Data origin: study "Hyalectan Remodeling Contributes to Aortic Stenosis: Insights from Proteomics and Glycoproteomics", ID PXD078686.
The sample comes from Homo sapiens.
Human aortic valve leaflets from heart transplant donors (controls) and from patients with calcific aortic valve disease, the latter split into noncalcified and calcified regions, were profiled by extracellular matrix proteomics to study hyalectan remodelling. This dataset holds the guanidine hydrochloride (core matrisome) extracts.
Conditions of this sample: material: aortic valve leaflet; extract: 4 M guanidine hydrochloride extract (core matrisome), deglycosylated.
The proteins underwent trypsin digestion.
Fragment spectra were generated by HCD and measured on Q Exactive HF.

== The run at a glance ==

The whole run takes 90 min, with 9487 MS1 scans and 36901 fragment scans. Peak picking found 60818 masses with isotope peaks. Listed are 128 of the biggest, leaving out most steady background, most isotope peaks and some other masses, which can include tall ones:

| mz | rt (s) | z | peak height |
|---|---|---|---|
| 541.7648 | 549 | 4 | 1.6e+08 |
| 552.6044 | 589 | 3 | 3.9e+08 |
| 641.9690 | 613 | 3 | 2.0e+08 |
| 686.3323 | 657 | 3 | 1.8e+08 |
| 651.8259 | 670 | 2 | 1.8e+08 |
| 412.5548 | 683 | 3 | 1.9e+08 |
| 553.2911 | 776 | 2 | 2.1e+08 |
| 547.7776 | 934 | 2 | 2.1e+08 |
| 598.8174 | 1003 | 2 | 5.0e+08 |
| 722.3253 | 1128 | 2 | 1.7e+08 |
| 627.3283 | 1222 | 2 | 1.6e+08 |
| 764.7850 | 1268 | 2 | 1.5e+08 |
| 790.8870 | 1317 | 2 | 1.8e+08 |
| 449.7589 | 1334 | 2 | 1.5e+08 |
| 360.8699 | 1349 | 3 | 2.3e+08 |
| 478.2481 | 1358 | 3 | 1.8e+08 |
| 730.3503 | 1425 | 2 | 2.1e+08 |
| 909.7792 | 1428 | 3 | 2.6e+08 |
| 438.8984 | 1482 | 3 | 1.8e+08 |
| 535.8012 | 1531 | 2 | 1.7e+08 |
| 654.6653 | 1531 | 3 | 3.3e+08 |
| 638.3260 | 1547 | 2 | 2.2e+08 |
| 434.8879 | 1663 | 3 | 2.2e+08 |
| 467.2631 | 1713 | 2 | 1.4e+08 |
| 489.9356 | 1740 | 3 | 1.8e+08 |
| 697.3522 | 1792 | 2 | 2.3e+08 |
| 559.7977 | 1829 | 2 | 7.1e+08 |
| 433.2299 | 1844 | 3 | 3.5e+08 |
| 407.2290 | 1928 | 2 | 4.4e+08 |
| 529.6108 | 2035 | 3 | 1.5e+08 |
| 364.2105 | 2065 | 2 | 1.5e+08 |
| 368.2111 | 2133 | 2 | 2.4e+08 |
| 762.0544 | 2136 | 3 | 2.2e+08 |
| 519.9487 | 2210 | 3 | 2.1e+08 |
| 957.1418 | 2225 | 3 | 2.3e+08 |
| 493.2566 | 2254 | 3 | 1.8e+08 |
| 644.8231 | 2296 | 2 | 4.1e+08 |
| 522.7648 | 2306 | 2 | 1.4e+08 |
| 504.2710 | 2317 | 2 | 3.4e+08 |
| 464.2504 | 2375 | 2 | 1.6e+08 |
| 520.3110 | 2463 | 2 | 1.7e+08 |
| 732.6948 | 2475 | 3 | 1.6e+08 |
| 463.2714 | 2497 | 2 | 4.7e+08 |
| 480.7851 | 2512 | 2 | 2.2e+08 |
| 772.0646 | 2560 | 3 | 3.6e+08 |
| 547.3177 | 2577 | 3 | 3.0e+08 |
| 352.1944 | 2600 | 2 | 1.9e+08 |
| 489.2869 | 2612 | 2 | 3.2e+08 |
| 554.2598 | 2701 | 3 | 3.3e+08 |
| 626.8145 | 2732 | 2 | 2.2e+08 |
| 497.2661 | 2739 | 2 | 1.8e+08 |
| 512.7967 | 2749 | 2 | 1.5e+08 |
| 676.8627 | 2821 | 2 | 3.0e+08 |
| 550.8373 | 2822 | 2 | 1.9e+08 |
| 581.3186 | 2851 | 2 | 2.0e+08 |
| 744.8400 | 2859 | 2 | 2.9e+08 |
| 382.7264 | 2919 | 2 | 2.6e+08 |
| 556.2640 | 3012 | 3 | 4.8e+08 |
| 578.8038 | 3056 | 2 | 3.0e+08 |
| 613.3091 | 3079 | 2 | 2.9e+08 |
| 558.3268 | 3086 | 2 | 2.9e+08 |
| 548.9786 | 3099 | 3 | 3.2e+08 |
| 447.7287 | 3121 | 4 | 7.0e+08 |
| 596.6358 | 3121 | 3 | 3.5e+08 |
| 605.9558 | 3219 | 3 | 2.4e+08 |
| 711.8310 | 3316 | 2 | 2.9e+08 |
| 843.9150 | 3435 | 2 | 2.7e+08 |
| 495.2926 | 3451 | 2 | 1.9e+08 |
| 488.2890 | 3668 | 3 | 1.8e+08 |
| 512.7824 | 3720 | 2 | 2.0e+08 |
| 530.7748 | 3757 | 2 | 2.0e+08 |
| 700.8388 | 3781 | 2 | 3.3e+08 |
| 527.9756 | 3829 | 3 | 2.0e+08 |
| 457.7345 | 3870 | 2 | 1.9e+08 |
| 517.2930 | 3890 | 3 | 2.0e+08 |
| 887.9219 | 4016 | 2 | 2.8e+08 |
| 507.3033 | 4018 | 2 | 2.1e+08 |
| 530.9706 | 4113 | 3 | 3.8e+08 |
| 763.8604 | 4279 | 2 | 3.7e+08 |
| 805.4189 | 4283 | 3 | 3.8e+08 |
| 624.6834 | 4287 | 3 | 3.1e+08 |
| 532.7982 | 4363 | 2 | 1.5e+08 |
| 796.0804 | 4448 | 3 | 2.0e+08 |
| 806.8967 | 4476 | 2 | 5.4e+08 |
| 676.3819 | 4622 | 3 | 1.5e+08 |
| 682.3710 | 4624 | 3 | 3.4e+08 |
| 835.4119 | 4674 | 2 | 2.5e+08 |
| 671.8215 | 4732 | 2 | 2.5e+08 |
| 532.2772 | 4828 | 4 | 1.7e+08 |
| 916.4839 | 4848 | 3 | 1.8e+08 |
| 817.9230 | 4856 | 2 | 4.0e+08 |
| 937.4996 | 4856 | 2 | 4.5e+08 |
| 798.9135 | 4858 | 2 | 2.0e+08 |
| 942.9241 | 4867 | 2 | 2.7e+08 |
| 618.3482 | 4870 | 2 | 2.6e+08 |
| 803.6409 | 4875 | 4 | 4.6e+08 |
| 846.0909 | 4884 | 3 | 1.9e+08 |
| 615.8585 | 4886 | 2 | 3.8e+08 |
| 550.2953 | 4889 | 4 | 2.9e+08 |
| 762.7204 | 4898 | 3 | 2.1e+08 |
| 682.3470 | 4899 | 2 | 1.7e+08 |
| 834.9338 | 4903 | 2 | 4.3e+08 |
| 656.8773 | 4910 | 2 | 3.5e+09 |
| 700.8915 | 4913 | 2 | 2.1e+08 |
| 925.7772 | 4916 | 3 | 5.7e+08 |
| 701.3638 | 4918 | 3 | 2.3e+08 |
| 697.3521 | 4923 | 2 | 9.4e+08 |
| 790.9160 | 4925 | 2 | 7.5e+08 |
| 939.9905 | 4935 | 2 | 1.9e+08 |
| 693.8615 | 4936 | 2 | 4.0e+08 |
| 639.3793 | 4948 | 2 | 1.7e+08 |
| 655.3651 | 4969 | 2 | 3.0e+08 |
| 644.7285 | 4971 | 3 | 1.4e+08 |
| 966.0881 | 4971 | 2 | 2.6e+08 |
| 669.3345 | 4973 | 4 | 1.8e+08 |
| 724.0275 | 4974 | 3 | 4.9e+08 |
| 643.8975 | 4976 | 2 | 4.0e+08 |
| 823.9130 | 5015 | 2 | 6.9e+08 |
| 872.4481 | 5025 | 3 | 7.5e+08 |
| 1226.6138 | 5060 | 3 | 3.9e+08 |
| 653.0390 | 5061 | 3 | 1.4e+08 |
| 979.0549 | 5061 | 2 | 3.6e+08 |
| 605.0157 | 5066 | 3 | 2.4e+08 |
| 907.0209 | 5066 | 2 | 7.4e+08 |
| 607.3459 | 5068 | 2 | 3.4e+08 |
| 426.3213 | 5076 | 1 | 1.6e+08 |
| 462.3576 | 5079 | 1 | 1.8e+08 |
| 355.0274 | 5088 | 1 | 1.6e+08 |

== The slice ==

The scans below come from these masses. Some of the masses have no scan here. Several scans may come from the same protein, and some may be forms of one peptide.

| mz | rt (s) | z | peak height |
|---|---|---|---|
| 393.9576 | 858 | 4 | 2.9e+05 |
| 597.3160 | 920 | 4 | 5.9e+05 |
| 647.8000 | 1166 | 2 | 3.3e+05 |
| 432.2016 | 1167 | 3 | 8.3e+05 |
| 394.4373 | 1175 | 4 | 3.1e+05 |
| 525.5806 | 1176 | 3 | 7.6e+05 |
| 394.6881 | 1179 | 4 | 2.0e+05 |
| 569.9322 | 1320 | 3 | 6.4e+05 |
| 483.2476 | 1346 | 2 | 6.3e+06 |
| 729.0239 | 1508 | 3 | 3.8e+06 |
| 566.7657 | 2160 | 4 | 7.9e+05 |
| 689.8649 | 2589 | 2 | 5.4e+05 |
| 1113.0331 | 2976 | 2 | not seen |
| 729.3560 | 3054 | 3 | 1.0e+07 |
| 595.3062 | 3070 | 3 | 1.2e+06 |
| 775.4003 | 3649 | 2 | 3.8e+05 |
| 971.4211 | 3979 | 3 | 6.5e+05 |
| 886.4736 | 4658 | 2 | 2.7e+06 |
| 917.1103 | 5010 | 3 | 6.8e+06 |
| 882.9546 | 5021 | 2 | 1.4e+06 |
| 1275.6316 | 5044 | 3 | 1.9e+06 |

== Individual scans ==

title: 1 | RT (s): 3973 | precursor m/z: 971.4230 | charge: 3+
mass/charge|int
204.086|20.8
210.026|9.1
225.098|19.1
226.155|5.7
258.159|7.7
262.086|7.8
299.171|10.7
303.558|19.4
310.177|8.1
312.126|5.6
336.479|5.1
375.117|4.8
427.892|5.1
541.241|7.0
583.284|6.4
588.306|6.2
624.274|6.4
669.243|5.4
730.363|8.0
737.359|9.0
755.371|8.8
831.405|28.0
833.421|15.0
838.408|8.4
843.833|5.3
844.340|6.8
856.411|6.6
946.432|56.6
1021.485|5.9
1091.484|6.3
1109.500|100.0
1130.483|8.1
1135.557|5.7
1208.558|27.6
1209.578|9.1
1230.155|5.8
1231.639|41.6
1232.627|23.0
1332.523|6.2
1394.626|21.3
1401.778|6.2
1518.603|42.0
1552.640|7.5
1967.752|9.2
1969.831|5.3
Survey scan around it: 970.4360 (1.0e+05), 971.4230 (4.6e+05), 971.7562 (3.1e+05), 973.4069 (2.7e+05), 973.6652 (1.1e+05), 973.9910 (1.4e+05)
Peptide matches:
1. SHSTQTLTC[Carbamidomethyl]NSDGEWVYN[Deamidated]TFC[Carbamidomethyl]IYK (99%)
Source protein: C4b-binding protein alpha chain (C4BPA, P04003)
Fragment ions: 225.10 b2, 262.09 internal TC[Carbamidomethyl], 310.18 y2, 312.13 b3, 541.24 b5, 583.28 y4, 624.27 b6-H2O, 730.36 y5, 737.36 b7-H2O, 755.37 b7, 831.41 y6, 838.41 b8-H2O, 843.83 b15-H2O²⁺, 844.34 b15-NH3²⁺, 856.41 b8, 946.43 y7, 1091.48 y8-H2O, 1109.50 y8, 1130.48 b10, 1208.56 y9, 1332.52 b12, 1394.63 y10, 1518.60 b14

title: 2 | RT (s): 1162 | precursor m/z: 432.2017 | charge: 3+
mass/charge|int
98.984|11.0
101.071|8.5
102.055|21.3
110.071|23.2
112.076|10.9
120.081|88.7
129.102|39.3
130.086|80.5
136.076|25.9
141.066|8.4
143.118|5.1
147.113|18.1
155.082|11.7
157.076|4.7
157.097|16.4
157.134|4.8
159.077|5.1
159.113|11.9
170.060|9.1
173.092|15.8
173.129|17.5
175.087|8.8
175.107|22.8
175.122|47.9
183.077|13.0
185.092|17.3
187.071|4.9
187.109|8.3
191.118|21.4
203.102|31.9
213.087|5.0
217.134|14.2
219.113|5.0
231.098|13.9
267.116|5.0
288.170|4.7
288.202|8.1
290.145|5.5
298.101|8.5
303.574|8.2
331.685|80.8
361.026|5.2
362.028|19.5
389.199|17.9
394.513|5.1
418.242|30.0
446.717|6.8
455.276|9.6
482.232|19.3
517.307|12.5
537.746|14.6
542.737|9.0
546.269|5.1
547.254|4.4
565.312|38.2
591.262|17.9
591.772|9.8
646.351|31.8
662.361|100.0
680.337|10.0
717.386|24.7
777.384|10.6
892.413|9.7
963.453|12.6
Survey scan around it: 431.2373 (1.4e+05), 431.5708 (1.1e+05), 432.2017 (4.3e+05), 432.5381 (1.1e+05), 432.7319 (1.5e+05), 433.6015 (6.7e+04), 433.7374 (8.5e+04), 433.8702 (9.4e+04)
Peptide matches:
1. TTEADDPFKDR (99%)
Source protein: SPARC-related modular calcium-binding protein 1 (SMOC1, Q9H4F8)
Fragment ions: 102.06 imm E, 120.08 imm F, 159.08 internal AD-CO, 175.11 a2, 175.12 y1, 185.09 b2-H2O, 187.07 internal AD, 203.10 b2, 213.09 internal DP, 231.10 internal TE, 290.15 y2, 331.69 y5²⁺, 389.20 y6²⁺, 418.24 y3, 446.72 y7²⁺, 482.23 y8²⁺, 537.75 y9-H2O²⁺, 565.31 y4, 662.36 y5, 777.38 y6, 892.41 y7, 963.45 y8

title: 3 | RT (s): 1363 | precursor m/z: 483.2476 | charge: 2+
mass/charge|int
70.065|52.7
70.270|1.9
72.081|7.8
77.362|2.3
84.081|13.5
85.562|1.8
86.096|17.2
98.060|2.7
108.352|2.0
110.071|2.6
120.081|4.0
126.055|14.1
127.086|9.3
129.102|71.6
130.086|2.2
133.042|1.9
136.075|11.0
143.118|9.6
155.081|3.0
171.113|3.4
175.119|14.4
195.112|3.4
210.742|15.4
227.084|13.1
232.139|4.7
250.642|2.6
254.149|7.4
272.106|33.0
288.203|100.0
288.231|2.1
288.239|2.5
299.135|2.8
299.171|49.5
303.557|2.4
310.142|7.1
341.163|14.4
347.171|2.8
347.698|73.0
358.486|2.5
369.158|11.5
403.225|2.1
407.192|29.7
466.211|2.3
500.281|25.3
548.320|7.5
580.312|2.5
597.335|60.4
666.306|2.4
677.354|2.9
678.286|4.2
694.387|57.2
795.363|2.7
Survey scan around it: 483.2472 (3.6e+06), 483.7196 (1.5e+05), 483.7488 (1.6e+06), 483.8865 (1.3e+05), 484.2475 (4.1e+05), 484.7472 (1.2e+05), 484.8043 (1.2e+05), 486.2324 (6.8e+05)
Peptide matches:
1. C[Pyro-carbamidomethyl]KPPPDIR (75%)
Source protein: C4b-binding protein alpha chain (C4BPA, P04003), if the peptide is right
Fragment ions: 70.07 imm P, 84.08 imm K-NH3, 86.10 imm L/I, 175.12 y1, 195.11 internal PP, 250.64 y4²⁺, 272.11 b2, 288.20 y2, 299.17 y5²⁺, 310.14 internal PPD, 341.16 a3, 347.70 y6²⁺, 369.16 b3, 403.23 y3, 407.19 internal PPPD, 466.21 b4, 500.28 y4, 580.31 y5-NH3, 597.34 y5, 677.35 y6-NH3, 678.29 b6, 694.39 y6

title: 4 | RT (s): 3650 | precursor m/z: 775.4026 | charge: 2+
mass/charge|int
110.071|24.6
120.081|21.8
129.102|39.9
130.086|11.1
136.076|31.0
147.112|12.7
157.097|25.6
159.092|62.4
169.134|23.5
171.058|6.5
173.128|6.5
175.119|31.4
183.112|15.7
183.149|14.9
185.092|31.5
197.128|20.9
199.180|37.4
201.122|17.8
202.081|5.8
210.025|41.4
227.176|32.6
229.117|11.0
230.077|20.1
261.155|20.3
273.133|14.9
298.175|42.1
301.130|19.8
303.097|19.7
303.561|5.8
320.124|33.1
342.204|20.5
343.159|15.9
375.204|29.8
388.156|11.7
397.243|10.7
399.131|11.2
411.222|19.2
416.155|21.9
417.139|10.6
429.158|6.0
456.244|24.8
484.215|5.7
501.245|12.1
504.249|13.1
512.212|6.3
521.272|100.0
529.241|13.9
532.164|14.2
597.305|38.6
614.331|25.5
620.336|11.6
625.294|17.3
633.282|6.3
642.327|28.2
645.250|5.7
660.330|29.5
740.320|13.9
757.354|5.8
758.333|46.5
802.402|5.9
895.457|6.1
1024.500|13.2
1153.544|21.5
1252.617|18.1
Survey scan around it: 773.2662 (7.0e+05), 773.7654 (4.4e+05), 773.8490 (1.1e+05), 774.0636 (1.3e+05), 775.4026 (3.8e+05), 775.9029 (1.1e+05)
Peptide matches:
1. SPIVEEFQVPYNK (99%)
Source protein: Complement C1s subcomponent (C1S, P09871)
Fragment ions: 120.08 imm F, 129.10 y1-H2O, 130.09 y1-NH3, 136.08 imm Y, 147.11 y1, 157.10 a2, 185.09 b2, 261.16 y2, 298.18 b3, 342.20 internal IVE, 375.20 internal FQV, 397.24 b4, 504.25 y4-NH3, 521.27 y4, 620.34 y5, 802.40 b7, 895.46 y7, 1024.50 y8, 1153.54 y9, 1252.62 y10

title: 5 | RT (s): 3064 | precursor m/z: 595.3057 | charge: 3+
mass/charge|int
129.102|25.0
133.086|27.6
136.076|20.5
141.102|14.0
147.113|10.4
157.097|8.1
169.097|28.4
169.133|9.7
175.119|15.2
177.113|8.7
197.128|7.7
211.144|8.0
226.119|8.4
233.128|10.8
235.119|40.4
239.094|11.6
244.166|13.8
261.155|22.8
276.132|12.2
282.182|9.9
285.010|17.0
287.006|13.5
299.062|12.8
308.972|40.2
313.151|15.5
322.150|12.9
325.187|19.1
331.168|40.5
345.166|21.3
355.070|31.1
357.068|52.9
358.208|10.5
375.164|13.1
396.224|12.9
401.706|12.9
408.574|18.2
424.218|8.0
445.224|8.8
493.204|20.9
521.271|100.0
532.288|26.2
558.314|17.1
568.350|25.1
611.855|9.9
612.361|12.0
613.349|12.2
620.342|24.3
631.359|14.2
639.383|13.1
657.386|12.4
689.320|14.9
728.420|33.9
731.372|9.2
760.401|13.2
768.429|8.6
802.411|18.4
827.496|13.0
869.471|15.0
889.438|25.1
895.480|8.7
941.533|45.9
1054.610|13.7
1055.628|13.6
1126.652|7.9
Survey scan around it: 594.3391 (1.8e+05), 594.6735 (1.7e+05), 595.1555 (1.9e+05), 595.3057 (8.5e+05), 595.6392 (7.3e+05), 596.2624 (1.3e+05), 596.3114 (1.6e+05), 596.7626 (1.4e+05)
Against scan 4, the neutral mass is about 234.10 Da heavier. The peaks in common include that scan's y1, y2, y4 and y5. Moved by the same mass: scan 4's b3 to 532.29 (b5 here), b4 to 631.36 (b6 here).
Peptide matches:
1. PHSPIVEEFQVPYNK (99%)
Source protein: Complement C1s subcomponent (C1S, P09871)
Fragment ions: 129.10 y1-H2O, 136.08 imm Y, 147.11 y1, 235.12 b2, 261.16 y2, 322.15 b3, 325.19 internal QVP, 375.16 internal PYN, 424.22 y3, 445.22 b8²⁺, 521.27 y4, 532.29 b5, 613.35 b6-H2O, 620.34 y5, 631.36 b6, 731.37 y6-NH3, 760.40 b7, 889.44 b8, 895.48 y7

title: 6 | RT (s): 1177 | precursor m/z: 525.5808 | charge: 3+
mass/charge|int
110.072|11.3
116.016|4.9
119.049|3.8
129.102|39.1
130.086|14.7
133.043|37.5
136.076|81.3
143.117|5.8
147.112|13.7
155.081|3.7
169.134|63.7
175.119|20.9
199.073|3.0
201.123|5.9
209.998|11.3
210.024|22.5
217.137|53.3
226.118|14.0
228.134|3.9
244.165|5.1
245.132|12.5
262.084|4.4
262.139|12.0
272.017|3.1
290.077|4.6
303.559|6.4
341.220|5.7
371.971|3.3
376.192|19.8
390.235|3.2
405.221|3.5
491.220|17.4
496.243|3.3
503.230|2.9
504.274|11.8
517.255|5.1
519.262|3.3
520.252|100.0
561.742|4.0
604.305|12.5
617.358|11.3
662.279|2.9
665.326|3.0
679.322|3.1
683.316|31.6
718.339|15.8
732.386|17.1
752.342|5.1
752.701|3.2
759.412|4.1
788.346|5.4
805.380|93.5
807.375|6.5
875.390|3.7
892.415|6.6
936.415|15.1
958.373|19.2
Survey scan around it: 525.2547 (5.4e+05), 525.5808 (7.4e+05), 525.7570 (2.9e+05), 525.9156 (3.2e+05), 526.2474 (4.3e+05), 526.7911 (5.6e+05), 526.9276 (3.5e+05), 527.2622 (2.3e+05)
Peptide matches:
1. RFTDYC[Carbamidomethyl]DLNKDK (99%)
Source protein: SPARC-related modular calcium-binding protein 1 (SMOC1, Q9H4F8)
Fragment ions: 129.10 y1-H2O, 130.09 y1-NH3, 133.04 imm C(cam), 136.08 imm Y, 147.11 y1, 262.14 y2, 390.24 y3, 405.22 b3, 503.23 b4-NH3, 504.27 y4, 520.25 b4, 617.36 y5, 683.32 b5, 732.39 y6, 875.39 y7-NH3, 892.42 y7, 958.37 b7

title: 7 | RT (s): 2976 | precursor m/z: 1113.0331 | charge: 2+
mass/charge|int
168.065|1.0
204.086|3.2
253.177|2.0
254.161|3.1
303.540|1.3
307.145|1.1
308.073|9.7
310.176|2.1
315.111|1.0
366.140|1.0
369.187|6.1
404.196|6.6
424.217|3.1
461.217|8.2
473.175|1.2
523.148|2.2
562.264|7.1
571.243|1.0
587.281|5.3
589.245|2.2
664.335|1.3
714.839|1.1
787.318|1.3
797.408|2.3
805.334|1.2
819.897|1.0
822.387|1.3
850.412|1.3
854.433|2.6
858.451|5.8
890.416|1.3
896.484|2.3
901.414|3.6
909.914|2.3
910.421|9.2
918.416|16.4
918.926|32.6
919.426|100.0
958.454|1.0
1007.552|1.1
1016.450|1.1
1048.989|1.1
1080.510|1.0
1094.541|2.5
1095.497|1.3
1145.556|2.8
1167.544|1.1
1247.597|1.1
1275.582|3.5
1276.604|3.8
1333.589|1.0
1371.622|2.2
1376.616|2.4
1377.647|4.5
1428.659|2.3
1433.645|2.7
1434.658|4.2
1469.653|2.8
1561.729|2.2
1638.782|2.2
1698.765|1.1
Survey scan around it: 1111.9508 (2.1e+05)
Peptide matches:
1. KPDVSHGEMVSGFGPIYNYK (90%)
Source protein: C4b-binding protein alpha chain (C4BPA, P04003)
Fragment ions: 310.18 y2, 424.22 y3, 587.28 y4, 664.34 b6, 714.84 b14²⁺, 797.41 y6, 819.90 b16²⁺, 850.41 b8, 854.43 y7, 958.45 b18²⁺, 1048.99 y19²⁺, 1080.51 b10, 1145.56 y10, 1167.54 b11, 1371.62 b13, 1428.66 b14, 1561.73 y14, 1638.78 b16, 1698.77 y15

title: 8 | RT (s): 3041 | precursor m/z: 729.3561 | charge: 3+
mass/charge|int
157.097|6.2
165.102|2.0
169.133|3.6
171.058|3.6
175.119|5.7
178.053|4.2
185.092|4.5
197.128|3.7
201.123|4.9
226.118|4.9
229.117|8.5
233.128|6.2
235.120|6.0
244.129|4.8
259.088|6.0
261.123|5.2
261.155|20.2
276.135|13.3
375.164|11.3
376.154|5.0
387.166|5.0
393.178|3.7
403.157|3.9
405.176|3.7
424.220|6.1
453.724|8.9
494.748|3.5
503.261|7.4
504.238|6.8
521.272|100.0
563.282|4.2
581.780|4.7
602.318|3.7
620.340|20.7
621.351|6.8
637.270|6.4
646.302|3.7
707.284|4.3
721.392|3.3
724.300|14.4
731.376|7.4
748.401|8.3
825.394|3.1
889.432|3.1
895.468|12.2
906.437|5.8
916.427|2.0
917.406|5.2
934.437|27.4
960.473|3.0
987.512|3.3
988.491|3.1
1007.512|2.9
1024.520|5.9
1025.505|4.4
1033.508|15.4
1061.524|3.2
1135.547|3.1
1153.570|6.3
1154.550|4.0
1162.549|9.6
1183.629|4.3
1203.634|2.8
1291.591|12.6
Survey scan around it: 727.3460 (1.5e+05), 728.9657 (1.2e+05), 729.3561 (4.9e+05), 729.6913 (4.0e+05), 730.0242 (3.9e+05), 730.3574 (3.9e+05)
Compared with scan 5, this peptide measures about 402.15 Da heavier. The peaks in common include scan 5's y2, y3, y4, y5 and y7. Shifted by that mass: scan 5's b2 to 637.27 (b6 here), b3 to 724.30 (b7 here), b5 to 934.44 (b9 here), b6 to 1033.51 (b10 here), b7 to 1162.55 (b11 here).
Peptide matches:
1. SSNNPHSPIVEEFQVPYNK (99%)
Source protein: Complement C1s subcomponent (C1S, P09871)
Fragment ions: 157.10 internal SP-CO, 169.13 internal VP-CO, 185.09 internal SP, 197.13 internal VP, 201.12 internal VE-CO, 229.12 internal VE, 235.12 internal PH, 244.13 y2-NH3, 261.12 a3, 261.16 y2, 276.14 internal FQ, 375.16 a4, 387.17 internal EFQ-H2O, 403.16 b4, 405.18 internal EFQ, 424.22 y3, 503.26 y4-H2O, 521.27 y4, 581.78 b11²⁺, 620.34 y5, 637.27 b6, 646.30 b12²⁺, 724.30 b7, 731.38 y6-NH3, 748.40 y6, 895.47 y7, 906.44 a9, 916.43 b9-H2O, 917.41 b9-NH3, 934.44 b9, 1024.52 y8, 1033.51 b10, 1135.55 y9-H2O, 1162.55 b11, 1291.59 b12

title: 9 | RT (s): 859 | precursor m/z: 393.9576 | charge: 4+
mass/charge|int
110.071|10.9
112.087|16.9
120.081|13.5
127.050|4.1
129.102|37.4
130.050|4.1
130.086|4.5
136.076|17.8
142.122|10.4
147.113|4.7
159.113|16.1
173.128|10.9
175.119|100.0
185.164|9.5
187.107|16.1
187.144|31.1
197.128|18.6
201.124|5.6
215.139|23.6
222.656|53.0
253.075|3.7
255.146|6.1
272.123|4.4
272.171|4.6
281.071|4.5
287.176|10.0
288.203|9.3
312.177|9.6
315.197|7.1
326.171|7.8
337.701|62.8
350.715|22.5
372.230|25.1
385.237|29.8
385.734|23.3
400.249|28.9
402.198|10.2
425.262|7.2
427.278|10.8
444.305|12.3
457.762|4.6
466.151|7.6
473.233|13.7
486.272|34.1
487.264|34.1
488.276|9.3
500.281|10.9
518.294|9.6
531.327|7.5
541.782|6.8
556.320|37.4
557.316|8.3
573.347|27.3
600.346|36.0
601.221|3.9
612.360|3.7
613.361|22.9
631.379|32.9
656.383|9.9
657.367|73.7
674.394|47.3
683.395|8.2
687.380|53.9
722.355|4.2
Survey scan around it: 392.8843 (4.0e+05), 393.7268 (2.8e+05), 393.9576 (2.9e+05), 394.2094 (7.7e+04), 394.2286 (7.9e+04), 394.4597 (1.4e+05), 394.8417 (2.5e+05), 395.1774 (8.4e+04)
Peptide matches:
1. KASDAEGDVAALNRR (99%)
Source protein: a variant or close relative of Tropomyosin alpha-4 chain (TPM4, P67936)
Fragment ions: 112.09 imm R-NH3, 175.12 y1, 272.12 internal GDV, 315.20 y5²⁺, 350.72 y6²⁺, 400.25 y7²⁺, 402.20 b4, 457.76 y8²⁺, 473.23 b5, 486.27 y9²⁺, 612.36 y5-NH3, 683.40 y6-NH3

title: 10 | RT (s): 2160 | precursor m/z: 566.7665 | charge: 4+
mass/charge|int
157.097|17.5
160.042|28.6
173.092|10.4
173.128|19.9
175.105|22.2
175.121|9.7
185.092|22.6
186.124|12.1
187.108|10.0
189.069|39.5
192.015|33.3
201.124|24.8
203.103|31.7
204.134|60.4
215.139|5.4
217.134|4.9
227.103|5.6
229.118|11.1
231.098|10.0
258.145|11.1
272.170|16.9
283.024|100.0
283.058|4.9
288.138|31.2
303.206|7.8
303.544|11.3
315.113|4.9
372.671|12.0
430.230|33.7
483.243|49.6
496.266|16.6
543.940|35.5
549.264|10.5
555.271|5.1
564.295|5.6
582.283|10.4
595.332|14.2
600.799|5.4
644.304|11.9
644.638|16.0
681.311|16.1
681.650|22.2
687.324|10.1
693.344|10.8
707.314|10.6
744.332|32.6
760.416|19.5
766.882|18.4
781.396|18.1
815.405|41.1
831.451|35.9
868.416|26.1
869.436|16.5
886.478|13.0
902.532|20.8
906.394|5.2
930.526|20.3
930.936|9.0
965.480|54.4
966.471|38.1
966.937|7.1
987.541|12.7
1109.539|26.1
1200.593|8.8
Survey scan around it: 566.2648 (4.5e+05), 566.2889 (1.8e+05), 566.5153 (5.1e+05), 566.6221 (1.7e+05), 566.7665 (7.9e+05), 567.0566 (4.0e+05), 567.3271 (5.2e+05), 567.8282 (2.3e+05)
Peptide matches:
1. TTEADDPFKDRELPGC[Carbamidomethyl]PEGK isolated at M+2 (90%)
Source protein: SPARC-related modular calcium-binding protein 1 (SMOC1, Q9H4F8)
Fragment ions: 175.11 a2, 185.09 b2-H2O, 186.12 y2-H2O, 187.11 y2-NH3, 203.10 b2, 204.13 y2, 315.11 internal PGC[Carbamidomethyl], 372.67 y7²⁺, 430.23 y4, 543.94 y14³⁺, 582.28 y15³⁺, 644.30 y17³⁺, 644.64 y17³⁺ 13C, 687.32 y18³⁺, 693.34 y12²⁺, 744.33 y7, 766.88 y13²⁺, 815.41 y14²⁺

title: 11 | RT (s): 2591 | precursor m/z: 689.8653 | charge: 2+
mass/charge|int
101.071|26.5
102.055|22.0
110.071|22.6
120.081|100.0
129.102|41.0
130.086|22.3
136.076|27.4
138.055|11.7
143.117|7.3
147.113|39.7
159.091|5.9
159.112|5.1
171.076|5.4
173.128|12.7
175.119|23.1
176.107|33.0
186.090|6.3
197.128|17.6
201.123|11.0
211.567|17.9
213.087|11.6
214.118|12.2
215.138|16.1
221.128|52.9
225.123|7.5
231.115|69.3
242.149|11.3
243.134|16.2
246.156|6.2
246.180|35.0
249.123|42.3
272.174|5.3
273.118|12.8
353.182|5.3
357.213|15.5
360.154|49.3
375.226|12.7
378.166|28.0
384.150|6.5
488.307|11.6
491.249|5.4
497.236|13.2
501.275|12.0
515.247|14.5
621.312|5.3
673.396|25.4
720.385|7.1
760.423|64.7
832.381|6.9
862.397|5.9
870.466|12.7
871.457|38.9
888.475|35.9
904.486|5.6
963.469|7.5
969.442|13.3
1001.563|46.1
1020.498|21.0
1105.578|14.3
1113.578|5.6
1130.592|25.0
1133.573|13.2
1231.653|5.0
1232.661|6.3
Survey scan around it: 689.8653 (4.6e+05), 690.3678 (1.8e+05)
Peptide matches:
1. FTELQSGQLEVK (99%)
Source protein: Anosmin-1 (ANOS1, P23352)
Fragment ions: 101.07 imm Q, 102.06 imm E, 120.08 imm F, 129.10 y1-H2O, 130.09 y1-NH3, 147.11 y1, 215.14 internal EL-CO, 221.13 a2, 225.12 internal EL-H2O, 231.12 b2-H2O, 242.15 internal LQ, 243.13 internal EL, 246.18 y2, 249.12 b2, 273.12 internal QSG, 357.21 y3-H2O, 360.15 b3-H2O, 375.23 y3, 378.17 b3, 488.31 y4, 491.25 b4, 673.40 y6, 760.42 y7, 870.47 y8-H2O, 871.46 y8-NH3, 888.48 y8, 1001.56 y9, 1113.58 y10-NH3, 1130.59 y10, 1231.65 y11, 1232.66 y11 13C

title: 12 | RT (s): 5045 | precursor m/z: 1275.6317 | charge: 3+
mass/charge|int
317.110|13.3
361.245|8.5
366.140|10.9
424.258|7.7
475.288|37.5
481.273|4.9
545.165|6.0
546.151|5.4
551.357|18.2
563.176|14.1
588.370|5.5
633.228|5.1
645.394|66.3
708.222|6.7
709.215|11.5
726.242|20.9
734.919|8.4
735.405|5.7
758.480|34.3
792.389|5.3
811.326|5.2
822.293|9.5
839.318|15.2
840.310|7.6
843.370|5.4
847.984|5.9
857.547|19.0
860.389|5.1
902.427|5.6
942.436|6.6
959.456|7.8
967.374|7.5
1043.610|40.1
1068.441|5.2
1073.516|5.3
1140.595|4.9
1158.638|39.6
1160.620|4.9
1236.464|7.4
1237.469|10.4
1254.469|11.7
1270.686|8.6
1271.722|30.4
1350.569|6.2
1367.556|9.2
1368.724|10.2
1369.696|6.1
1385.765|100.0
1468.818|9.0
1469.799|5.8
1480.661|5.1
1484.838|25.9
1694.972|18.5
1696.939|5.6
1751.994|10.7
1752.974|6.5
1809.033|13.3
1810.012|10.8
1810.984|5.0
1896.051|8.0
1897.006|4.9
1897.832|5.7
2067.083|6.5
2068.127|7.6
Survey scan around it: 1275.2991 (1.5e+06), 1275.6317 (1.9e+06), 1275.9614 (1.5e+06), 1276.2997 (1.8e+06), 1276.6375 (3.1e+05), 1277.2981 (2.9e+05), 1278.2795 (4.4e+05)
Peptide matches:
1. NSDMDYIQTDAIINYGNSGGPLVNLDGEVIGINTLK isolated at M+1 (90%)
Source protein: Serine protease HTRA1 (HTRA1, Q92743)
Fragment ions: 317.11 b3, 361.25 y3, 424.26 internal PLVN, 475.29 y4, 545.17 b5-H2O, 546.15 b5-NH3, 563.18 b5, 588.37 y5, 645.39 y6, 708.22 b6-H2O, 709.22 b6-NH3, 726.24 b6, 758.48 y7, 811.33 a7, 822.29 b7-NH3, 839.32 b7, 847.98 y16²⁺, 857.55 y8, 967.37 b8, 1043.61 y10, 1068.44 b9, 1158.64 y11, 1237.47 b11-NH3, 1271.72 y12, 1350.57 b12-NH3, 1368.72 y13-NH3, 1385.77 y13, 1480.66 b13, 1484.84 y14, 1694.97 y16, 1751.99 y17, 1809.03 y18, 1896.05 y19

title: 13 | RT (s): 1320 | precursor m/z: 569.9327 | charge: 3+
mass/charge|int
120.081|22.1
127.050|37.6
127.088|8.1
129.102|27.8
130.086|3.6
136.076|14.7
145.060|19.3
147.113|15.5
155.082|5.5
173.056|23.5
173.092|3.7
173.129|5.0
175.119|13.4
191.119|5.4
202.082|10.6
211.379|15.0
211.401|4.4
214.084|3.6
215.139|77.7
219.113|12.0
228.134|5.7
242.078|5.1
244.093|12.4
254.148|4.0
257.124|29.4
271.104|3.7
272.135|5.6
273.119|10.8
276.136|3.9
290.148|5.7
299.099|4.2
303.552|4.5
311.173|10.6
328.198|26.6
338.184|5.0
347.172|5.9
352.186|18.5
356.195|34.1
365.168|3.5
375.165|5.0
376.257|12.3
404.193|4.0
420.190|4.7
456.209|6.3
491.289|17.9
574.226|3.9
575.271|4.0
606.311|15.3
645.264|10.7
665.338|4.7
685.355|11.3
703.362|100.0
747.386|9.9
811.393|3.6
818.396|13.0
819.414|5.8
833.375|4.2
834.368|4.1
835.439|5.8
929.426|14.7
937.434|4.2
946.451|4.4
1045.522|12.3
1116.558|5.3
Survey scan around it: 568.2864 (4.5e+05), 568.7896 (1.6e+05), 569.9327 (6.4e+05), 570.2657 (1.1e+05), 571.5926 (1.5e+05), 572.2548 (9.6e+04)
Peptide matches:
1. GDSGGAFAVQDPN[Deamidated]DKTK (98%)
Source protein: Complement C1s subcomponent (C1S, P09871)
Fragment ions: 120.08 imm F, 129.10 y1-H2O, 130.09 y1-NH3, 145.06 a2, 147.11 y1, 173.06 b2, 191.12 internal AF-CO, 202.08 internal SGG, 219.11 internal AF, 228.13 internal VQ, 242.08 b3-H2O, 244.09 internal QD, 273.12 internal SGGA, 276.14 internal GAF, 299.10 b4-H2O, 347.17 internal GAFA, 352.19 y6²⁺, 376.26 y3, 456.21 internal PN[Deamidated]DK, 491.29 y4, 574.23 b7-H2O, 606.31 y5, 645.26 b8-H2O, 685.36 y6-H2O, 703.36 y6, 818.40 y7, 929.43 y8-NH3, 946.45 y8, 1045.52 y9, 1116.56 y10

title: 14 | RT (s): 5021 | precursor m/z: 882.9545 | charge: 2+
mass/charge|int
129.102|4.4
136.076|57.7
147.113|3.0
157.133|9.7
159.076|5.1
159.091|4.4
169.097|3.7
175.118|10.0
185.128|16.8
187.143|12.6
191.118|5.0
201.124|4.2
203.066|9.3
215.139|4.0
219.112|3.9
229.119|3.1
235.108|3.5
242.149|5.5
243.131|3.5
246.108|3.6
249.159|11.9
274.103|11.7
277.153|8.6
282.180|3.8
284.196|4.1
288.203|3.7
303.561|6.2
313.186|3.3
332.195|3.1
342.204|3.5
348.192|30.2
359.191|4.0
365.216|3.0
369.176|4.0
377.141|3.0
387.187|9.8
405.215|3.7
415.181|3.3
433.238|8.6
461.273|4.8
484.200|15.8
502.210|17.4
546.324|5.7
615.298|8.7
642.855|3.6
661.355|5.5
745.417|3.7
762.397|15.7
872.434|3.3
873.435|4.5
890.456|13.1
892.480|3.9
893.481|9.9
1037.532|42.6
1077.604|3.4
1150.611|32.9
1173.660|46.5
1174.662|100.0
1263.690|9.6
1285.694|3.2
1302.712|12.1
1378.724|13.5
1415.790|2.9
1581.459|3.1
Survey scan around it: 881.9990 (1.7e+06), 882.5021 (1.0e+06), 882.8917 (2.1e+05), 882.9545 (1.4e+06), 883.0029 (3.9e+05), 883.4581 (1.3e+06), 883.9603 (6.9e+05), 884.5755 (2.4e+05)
Peptide matches:
1. SN[Deamidated]ALDIIFQTDLTGQK (98%)
Source protein: Complement C1s subcomponent (C1S, P09871)
Fragment ions: 129.10 y1-H2O, 147.11 y1, 203.07 b2, 246.11 a3, 274.10 b3, 332.20 y3, 342.20 internal LDI, 359.19 a4, 369.18 b4-H2O, 387.19 b4, 415.18 internal N[Deamidated]ALD, 433.24 y4, 484.20 b5-H2O, 502.21 b5, 546.32 y5, 615.30 b6, 661.36 y6, 762.40 y7, 872.43 y8-H2O, 873.44 y8-NH3, 890.46 y8, 1037.53 y9, 1150.61 y10, 1263.69 y11, 1378.72 y12

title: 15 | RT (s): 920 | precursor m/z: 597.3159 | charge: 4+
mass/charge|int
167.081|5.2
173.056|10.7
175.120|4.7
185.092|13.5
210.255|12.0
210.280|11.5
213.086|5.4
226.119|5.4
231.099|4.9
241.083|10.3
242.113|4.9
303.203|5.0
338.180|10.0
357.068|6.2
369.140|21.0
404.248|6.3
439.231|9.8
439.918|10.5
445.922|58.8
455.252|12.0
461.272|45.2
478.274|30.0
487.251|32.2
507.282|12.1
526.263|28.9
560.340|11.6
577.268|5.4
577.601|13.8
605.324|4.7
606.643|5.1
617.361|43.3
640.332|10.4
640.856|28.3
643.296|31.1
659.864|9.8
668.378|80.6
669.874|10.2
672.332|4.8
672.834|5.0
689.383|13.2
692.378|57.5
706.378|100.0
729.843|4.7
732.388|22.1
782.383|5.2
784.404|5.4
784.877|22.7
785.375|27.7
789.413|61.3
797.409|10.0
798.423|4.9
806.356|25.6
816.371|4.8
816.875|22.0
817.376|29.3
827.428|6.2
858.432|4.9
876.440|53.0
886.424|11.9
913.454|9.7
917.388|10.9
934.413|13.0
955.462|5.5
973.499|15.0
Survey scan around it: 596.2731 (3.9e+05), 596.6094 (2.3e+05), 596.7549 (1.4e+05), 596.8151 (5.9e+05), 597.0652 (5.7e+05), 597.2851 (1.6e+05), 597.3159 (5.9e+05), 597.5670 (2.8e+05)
Peptide matches:
1. TTTRPTRPKPSGMPSGN[Deamidated]GVGTGVK isolated at M+2 (90%)
Source protein: Isoform 4 of Target of Nesh-SH3 (ABI3BP, Q7Z7G0-4) (or a close relative)
Fragment ions: 185.09 b2-H2O, 242.11 internal PSG, 303.20 y3, 404.25 y4, 461.27 y5, 487.25 y11²⁺, 560.34 y6, 617.36 y7, 640.86 b12²⁺, 706.38 b13²⁺, 732.39 y8, 789.41 y9, 798.42 b15²⁺, 858.43 y10-H2O, 876.44 y10, 973.50 y11

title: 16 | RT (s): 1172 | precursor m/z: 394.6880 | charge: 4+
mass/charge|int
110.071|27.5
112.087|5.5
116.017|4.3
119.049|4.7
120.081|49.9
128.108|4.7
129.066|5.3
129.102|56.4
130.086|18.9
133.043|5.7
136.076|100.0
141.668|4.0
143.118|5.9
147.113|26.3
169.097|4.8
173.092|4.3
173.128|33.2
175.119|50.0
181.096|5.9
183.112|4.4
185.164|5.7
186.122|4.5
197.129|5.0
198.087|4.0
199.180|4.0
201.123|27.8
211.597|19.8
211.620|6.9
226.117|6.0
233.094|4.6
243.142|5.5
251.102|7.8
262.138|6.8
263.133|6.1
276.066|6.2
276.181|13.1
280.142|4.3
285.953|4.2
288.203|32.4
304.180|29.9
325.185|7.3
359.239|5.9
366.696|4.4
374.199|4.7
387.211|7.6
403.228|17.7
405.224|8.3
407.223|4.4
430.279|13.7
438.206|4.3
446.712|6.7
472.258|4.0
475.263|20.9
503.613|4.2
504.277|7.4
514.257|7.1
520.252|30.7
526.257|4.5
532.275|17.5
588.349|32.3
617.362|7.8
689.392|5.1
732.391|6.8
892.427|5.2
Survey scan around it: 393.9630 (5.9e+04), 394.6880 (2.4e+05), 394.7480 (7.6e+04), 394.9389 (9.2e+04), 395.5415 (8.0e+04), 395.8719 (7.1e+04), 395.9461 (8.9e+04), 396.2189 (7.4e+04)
Peptide matches:
1. RFTDYC[Carbamidomethyl]DLNKDK isolated at M+1 (99%)
Source protein: SPARC-related modular calcium-binding protein 1 (SMOC1, Q9H4F8)
Fragment ions: 112.09 imm R-NH3, 120.08 imm F, 129.10 y1-H2O, 130.09 y1-NH3, 133.04 imm C(cam), 136.08 imm Y, 147.11 y1, 262.14 y2, 276.18 a2, 304.18 b2, 366.70 y6²⁺, 387.21 b3-H2O, 405.22 b3, 438.21 y7-NH3²⁺, 446.71 y7²⁺, 504.28 y4, 520.25 b4, 617.36 y5, 732.39 y6, 892.43 y7

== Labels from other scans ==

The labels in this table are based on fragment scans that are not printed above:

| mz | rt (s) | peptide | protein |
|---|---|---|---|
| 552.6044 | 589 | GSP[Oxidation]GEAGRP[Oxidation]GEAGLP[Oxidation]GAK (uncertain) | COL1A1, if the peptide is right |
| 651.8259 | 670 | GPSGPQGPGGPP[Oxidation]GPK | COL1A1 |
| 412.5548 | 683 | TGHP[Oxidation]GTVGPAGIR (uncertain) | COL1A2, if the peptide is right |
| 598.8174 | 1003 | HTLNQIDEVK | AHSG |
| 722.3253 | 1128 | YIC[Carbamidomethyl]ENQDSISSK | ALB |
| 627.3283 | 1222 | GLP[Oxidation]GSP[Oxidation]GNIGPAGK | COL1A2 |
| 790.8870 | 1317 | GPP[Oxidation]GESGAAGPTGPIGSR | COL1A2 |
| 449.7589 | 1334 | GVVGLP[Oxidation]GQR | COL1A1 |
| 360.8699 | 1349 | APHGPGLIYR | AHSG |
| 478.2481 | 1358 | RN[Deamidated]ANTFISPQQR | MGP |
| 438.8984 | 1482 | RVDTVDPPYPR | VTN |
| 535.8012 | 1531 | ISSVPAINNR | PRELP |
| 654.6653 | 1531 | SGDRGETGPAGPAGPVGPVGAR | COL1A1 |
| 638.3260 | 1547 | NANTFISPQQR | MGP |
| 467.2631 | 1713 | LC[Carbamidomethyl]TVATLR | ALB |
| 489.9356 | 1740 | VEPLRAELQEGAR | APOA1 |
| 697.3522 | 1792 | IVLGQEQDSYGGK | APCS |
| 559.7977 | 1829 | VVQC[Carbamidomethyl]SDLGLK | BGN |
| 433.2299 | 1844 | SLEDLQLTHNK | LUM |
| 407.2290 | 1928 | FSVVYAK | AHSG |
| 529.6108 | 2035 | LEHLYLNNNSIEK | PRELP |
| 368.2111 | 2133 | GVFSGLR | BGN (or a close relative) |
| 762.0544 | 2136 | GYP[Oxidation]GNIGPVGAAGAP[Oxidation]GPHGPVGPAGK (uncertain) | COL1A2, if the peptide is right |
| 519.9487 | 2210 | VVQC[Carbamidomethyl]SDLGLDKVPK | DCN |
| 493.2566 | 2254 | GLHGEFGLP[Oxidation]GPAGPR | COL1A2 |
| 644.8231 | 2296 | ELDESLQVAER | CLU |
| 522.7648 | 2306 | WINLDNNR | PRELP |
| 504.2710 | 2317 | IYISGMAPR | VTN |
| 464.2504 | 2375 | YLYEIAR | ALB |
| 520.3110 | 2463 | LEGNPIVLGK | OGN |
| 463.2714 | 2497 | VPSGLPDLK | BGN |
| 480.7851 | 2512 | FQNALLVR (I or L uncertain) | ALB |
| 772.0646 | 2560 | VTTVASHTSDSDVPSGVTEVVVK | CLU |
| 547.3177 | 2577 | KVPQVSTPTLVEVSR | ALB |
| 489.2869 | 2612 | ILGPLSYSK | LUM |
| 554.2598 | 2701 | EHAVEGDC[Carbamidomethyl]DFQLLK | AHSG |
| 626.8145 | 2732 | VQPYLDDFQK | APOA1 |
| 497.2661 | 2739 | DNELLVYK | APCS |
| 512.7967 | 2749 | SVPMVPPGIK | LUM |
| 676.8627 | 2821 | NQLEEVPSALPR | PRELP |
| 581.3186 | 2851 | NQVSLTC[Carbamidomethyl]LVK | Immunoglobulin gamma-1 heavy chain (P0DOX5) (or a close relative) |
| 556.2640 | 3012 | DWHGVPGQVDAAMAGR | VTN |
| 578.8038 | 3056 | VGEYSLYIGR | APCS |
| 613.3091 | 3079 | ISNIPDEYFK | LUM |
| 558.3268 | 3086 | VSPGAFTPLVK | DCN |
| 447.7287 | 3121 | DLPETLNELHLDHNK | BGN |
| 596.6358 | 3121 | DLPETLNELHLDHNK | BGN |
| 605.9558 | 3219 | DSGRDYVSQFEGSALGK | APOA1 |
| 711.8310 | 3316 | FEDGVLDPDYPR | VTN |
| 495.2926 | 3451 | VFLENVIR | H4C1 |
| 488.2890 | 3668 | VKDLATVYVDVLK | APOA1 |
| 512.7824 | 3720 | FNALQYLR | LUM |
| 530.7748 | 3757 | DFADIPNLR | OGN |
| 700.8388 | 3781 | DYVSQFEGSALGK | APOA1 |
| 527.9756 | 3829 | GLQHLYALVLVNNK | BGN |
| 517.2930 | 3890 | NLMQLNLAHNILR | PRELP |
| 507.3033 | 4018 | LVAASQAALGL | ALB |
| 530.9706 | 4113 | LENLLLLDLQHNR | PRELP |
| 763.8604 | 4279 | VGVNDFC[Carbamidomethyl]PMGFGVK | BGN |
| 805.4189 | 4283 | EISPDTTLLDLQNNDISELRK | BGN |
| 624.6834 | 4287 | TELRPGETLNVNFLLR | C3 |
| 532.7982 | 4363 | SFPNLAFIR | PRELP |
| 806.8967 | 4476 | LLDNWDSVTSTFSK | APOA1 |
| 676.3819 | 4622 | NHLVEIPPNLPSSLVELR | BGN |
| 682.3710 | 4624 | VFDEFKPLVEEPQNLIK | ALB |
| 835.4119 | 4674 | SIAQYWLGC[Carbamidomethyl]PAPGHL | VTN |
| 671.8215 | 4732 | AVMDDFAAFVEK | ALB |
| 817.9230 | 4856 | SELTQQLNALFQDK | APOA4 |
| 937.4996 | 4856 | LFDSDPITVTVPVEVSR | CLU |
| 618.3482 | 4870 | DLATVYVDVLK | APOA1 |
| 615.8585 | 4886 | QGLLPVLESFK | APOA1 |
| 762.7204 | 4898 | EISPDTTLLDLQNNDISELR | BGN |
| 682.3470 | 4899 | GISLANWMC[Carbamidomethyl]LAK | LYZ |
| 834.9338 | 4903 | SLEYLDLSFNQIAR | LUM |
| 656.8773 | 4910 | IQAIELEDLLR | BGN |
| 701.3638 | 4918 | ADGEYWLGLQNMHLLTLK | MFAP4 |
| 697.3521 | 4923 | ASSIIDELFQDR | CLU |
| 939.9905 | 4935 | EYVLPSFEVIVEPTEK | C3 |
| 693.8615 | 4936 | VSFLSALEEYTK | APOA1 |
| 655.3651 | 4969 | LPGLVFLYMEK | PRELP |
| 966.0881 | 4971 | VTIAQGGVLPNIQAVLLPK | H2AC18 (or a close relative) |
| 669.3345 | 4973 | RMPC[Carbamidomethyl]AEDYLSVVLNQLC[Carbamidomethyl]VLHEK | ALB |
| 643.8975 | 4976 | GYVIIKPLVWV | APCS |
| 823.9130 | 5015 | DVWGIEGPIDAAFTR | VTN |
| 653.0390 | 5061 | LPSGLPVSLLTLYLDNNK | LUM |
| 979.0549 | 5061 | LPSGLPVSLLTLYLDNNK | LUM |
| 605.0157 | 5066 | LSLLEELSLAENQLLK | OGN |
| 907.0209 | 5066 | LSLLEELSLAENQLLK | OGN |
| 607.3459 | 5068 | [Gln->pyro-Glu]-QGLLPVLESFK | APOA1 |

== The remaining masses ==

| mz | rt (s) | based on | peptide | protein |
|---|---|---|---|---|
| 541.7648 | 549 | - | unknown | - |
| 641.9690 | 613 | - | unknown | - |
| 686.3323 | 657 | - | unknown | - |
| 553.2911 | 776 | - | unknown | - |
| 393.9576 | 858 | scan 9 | KASDAEGDVAALNRR | a variant or close relative of TPM4 |
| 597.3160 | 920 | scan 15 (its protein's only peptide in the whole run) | TTTRPTRPKPSGMPSGN[Deamidated]GVGTGVK isolated at M+2 | ABI3BP (or a close relative) (rests on one peptide) |
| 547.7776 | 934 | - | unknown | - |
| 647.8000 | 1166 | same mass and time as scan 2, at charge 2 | TTEADDPFKDR | SMOC1 |
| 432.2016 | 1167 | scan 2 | TTEADDPFKDR | SMOC1 |
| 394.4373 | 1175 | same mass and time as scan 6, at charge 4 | RFTDYC[Carbamidomethyl]DLNKDK | SMOC1 |
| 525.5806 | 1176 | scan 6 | RFTDYC[Carbamidomethyl]DLNKDK | SMOC1 |
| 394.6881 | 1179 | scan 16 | RFTDYC[Carbamidomethyl]DLNKDK isolated at M+1 | SMOC1 |
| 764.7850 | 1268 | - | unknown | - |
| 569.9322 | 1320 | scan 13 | GDSGGAFAVQDPN[Deamidated]DKTK | C1S |
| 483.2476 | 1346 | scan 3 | C[Pyro-carbamidomethyl]KPPPDIR (uncertain) | C4BPA, if the peptide is right |
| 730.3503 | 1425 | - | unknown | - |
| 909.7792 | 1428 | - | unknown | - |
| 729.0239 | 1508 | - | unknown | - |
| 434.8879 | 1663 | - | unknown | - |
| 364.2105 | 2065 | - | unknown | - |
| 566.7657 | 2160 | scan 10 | TTEADDPFKDRELPGC[Carbamidomethyl]PEGK isolated at M+2 | SMOC1 |
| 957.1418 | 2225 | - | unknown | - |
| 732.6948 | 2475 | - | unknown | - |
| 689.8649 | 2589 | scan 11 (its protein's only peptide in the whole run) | FTELQSGQLEVK | ANOS1 (rests on one peptide) |
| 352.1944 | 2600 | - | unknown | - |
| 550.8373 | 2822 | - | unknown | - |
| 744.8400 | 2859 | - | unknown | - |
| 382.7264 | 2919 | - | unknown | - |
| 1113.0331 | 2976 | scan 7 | KPDVSHGEMVSGFGPIYNYK | C4BPA |
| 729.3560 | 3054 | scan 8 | SSNNPHSPIVEEFQVPYNK | C1S |
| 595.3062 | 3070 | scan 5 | PHSPIVEEFQVPYNK | C1S |
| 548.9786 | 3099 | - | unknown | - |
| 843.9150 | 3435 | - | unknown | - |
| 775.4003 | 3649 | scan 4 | SPIVEEFQVPYNK | C1S |
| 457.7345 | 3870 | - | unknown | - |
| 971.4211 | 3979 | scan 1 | SHSTQTLTC[Carbamidomethyl]NSDGEWVYN[Deamidated]TFC[Carbamidomethyl]IYK | C4BPA |
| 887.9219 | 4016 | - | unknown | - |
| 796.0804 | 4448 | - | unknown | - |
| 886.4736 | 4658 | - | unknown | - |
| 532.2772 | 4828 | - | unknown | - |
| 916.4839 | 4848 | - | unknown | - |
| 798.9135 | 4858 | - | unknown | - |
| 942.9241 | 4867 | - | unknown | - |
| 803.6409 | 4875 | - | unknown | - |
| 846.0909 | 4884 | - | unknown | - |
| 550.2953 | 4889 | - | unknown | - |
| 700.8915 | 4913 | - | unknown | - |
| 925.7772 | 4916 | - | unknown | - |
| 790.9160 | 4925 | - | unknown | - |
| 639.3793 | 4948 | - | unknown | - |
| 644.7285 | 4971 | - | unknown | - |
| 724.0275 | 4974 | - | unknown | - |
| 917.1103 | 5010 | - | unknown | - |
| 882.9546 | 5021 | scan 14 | SN[Deamidated]ALDIIFQTDLTGQK | C1S |
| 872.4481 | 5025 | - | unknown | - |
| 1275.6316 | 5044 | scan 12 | NSDMDYIQTDAIINYGNSGGPLVNLDGEVIGINTLK isolated at M+1 | HTRA1 |
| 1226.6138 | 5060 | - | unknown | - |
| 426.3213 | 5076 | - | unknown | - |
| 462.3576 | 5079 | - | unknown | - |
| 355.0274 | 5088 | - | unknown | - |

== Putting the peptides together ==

- Scans 1 and 7: 2 peptides of C4b-binding protein alpha chain (C4BPA, P04003). These scans cover residues 88-111 and 241-260 of its 597 residues. Scan 3 may belong here too.
- Scans 2, 6, 10 and 16: 3 peptides of SPARC-related modular calcium-binding protein 1 (SMOC1, Q9H4F8). These scans cover residues 300-319 and 403-414 of its 434 residues.
- Scans 4, 5, 8, 13 and 14: 5 peptides of Complement C1s subcomponent (C1S, P09871). These scans cover residues 87-105, 265-280 and 630-646 of its 688 residues.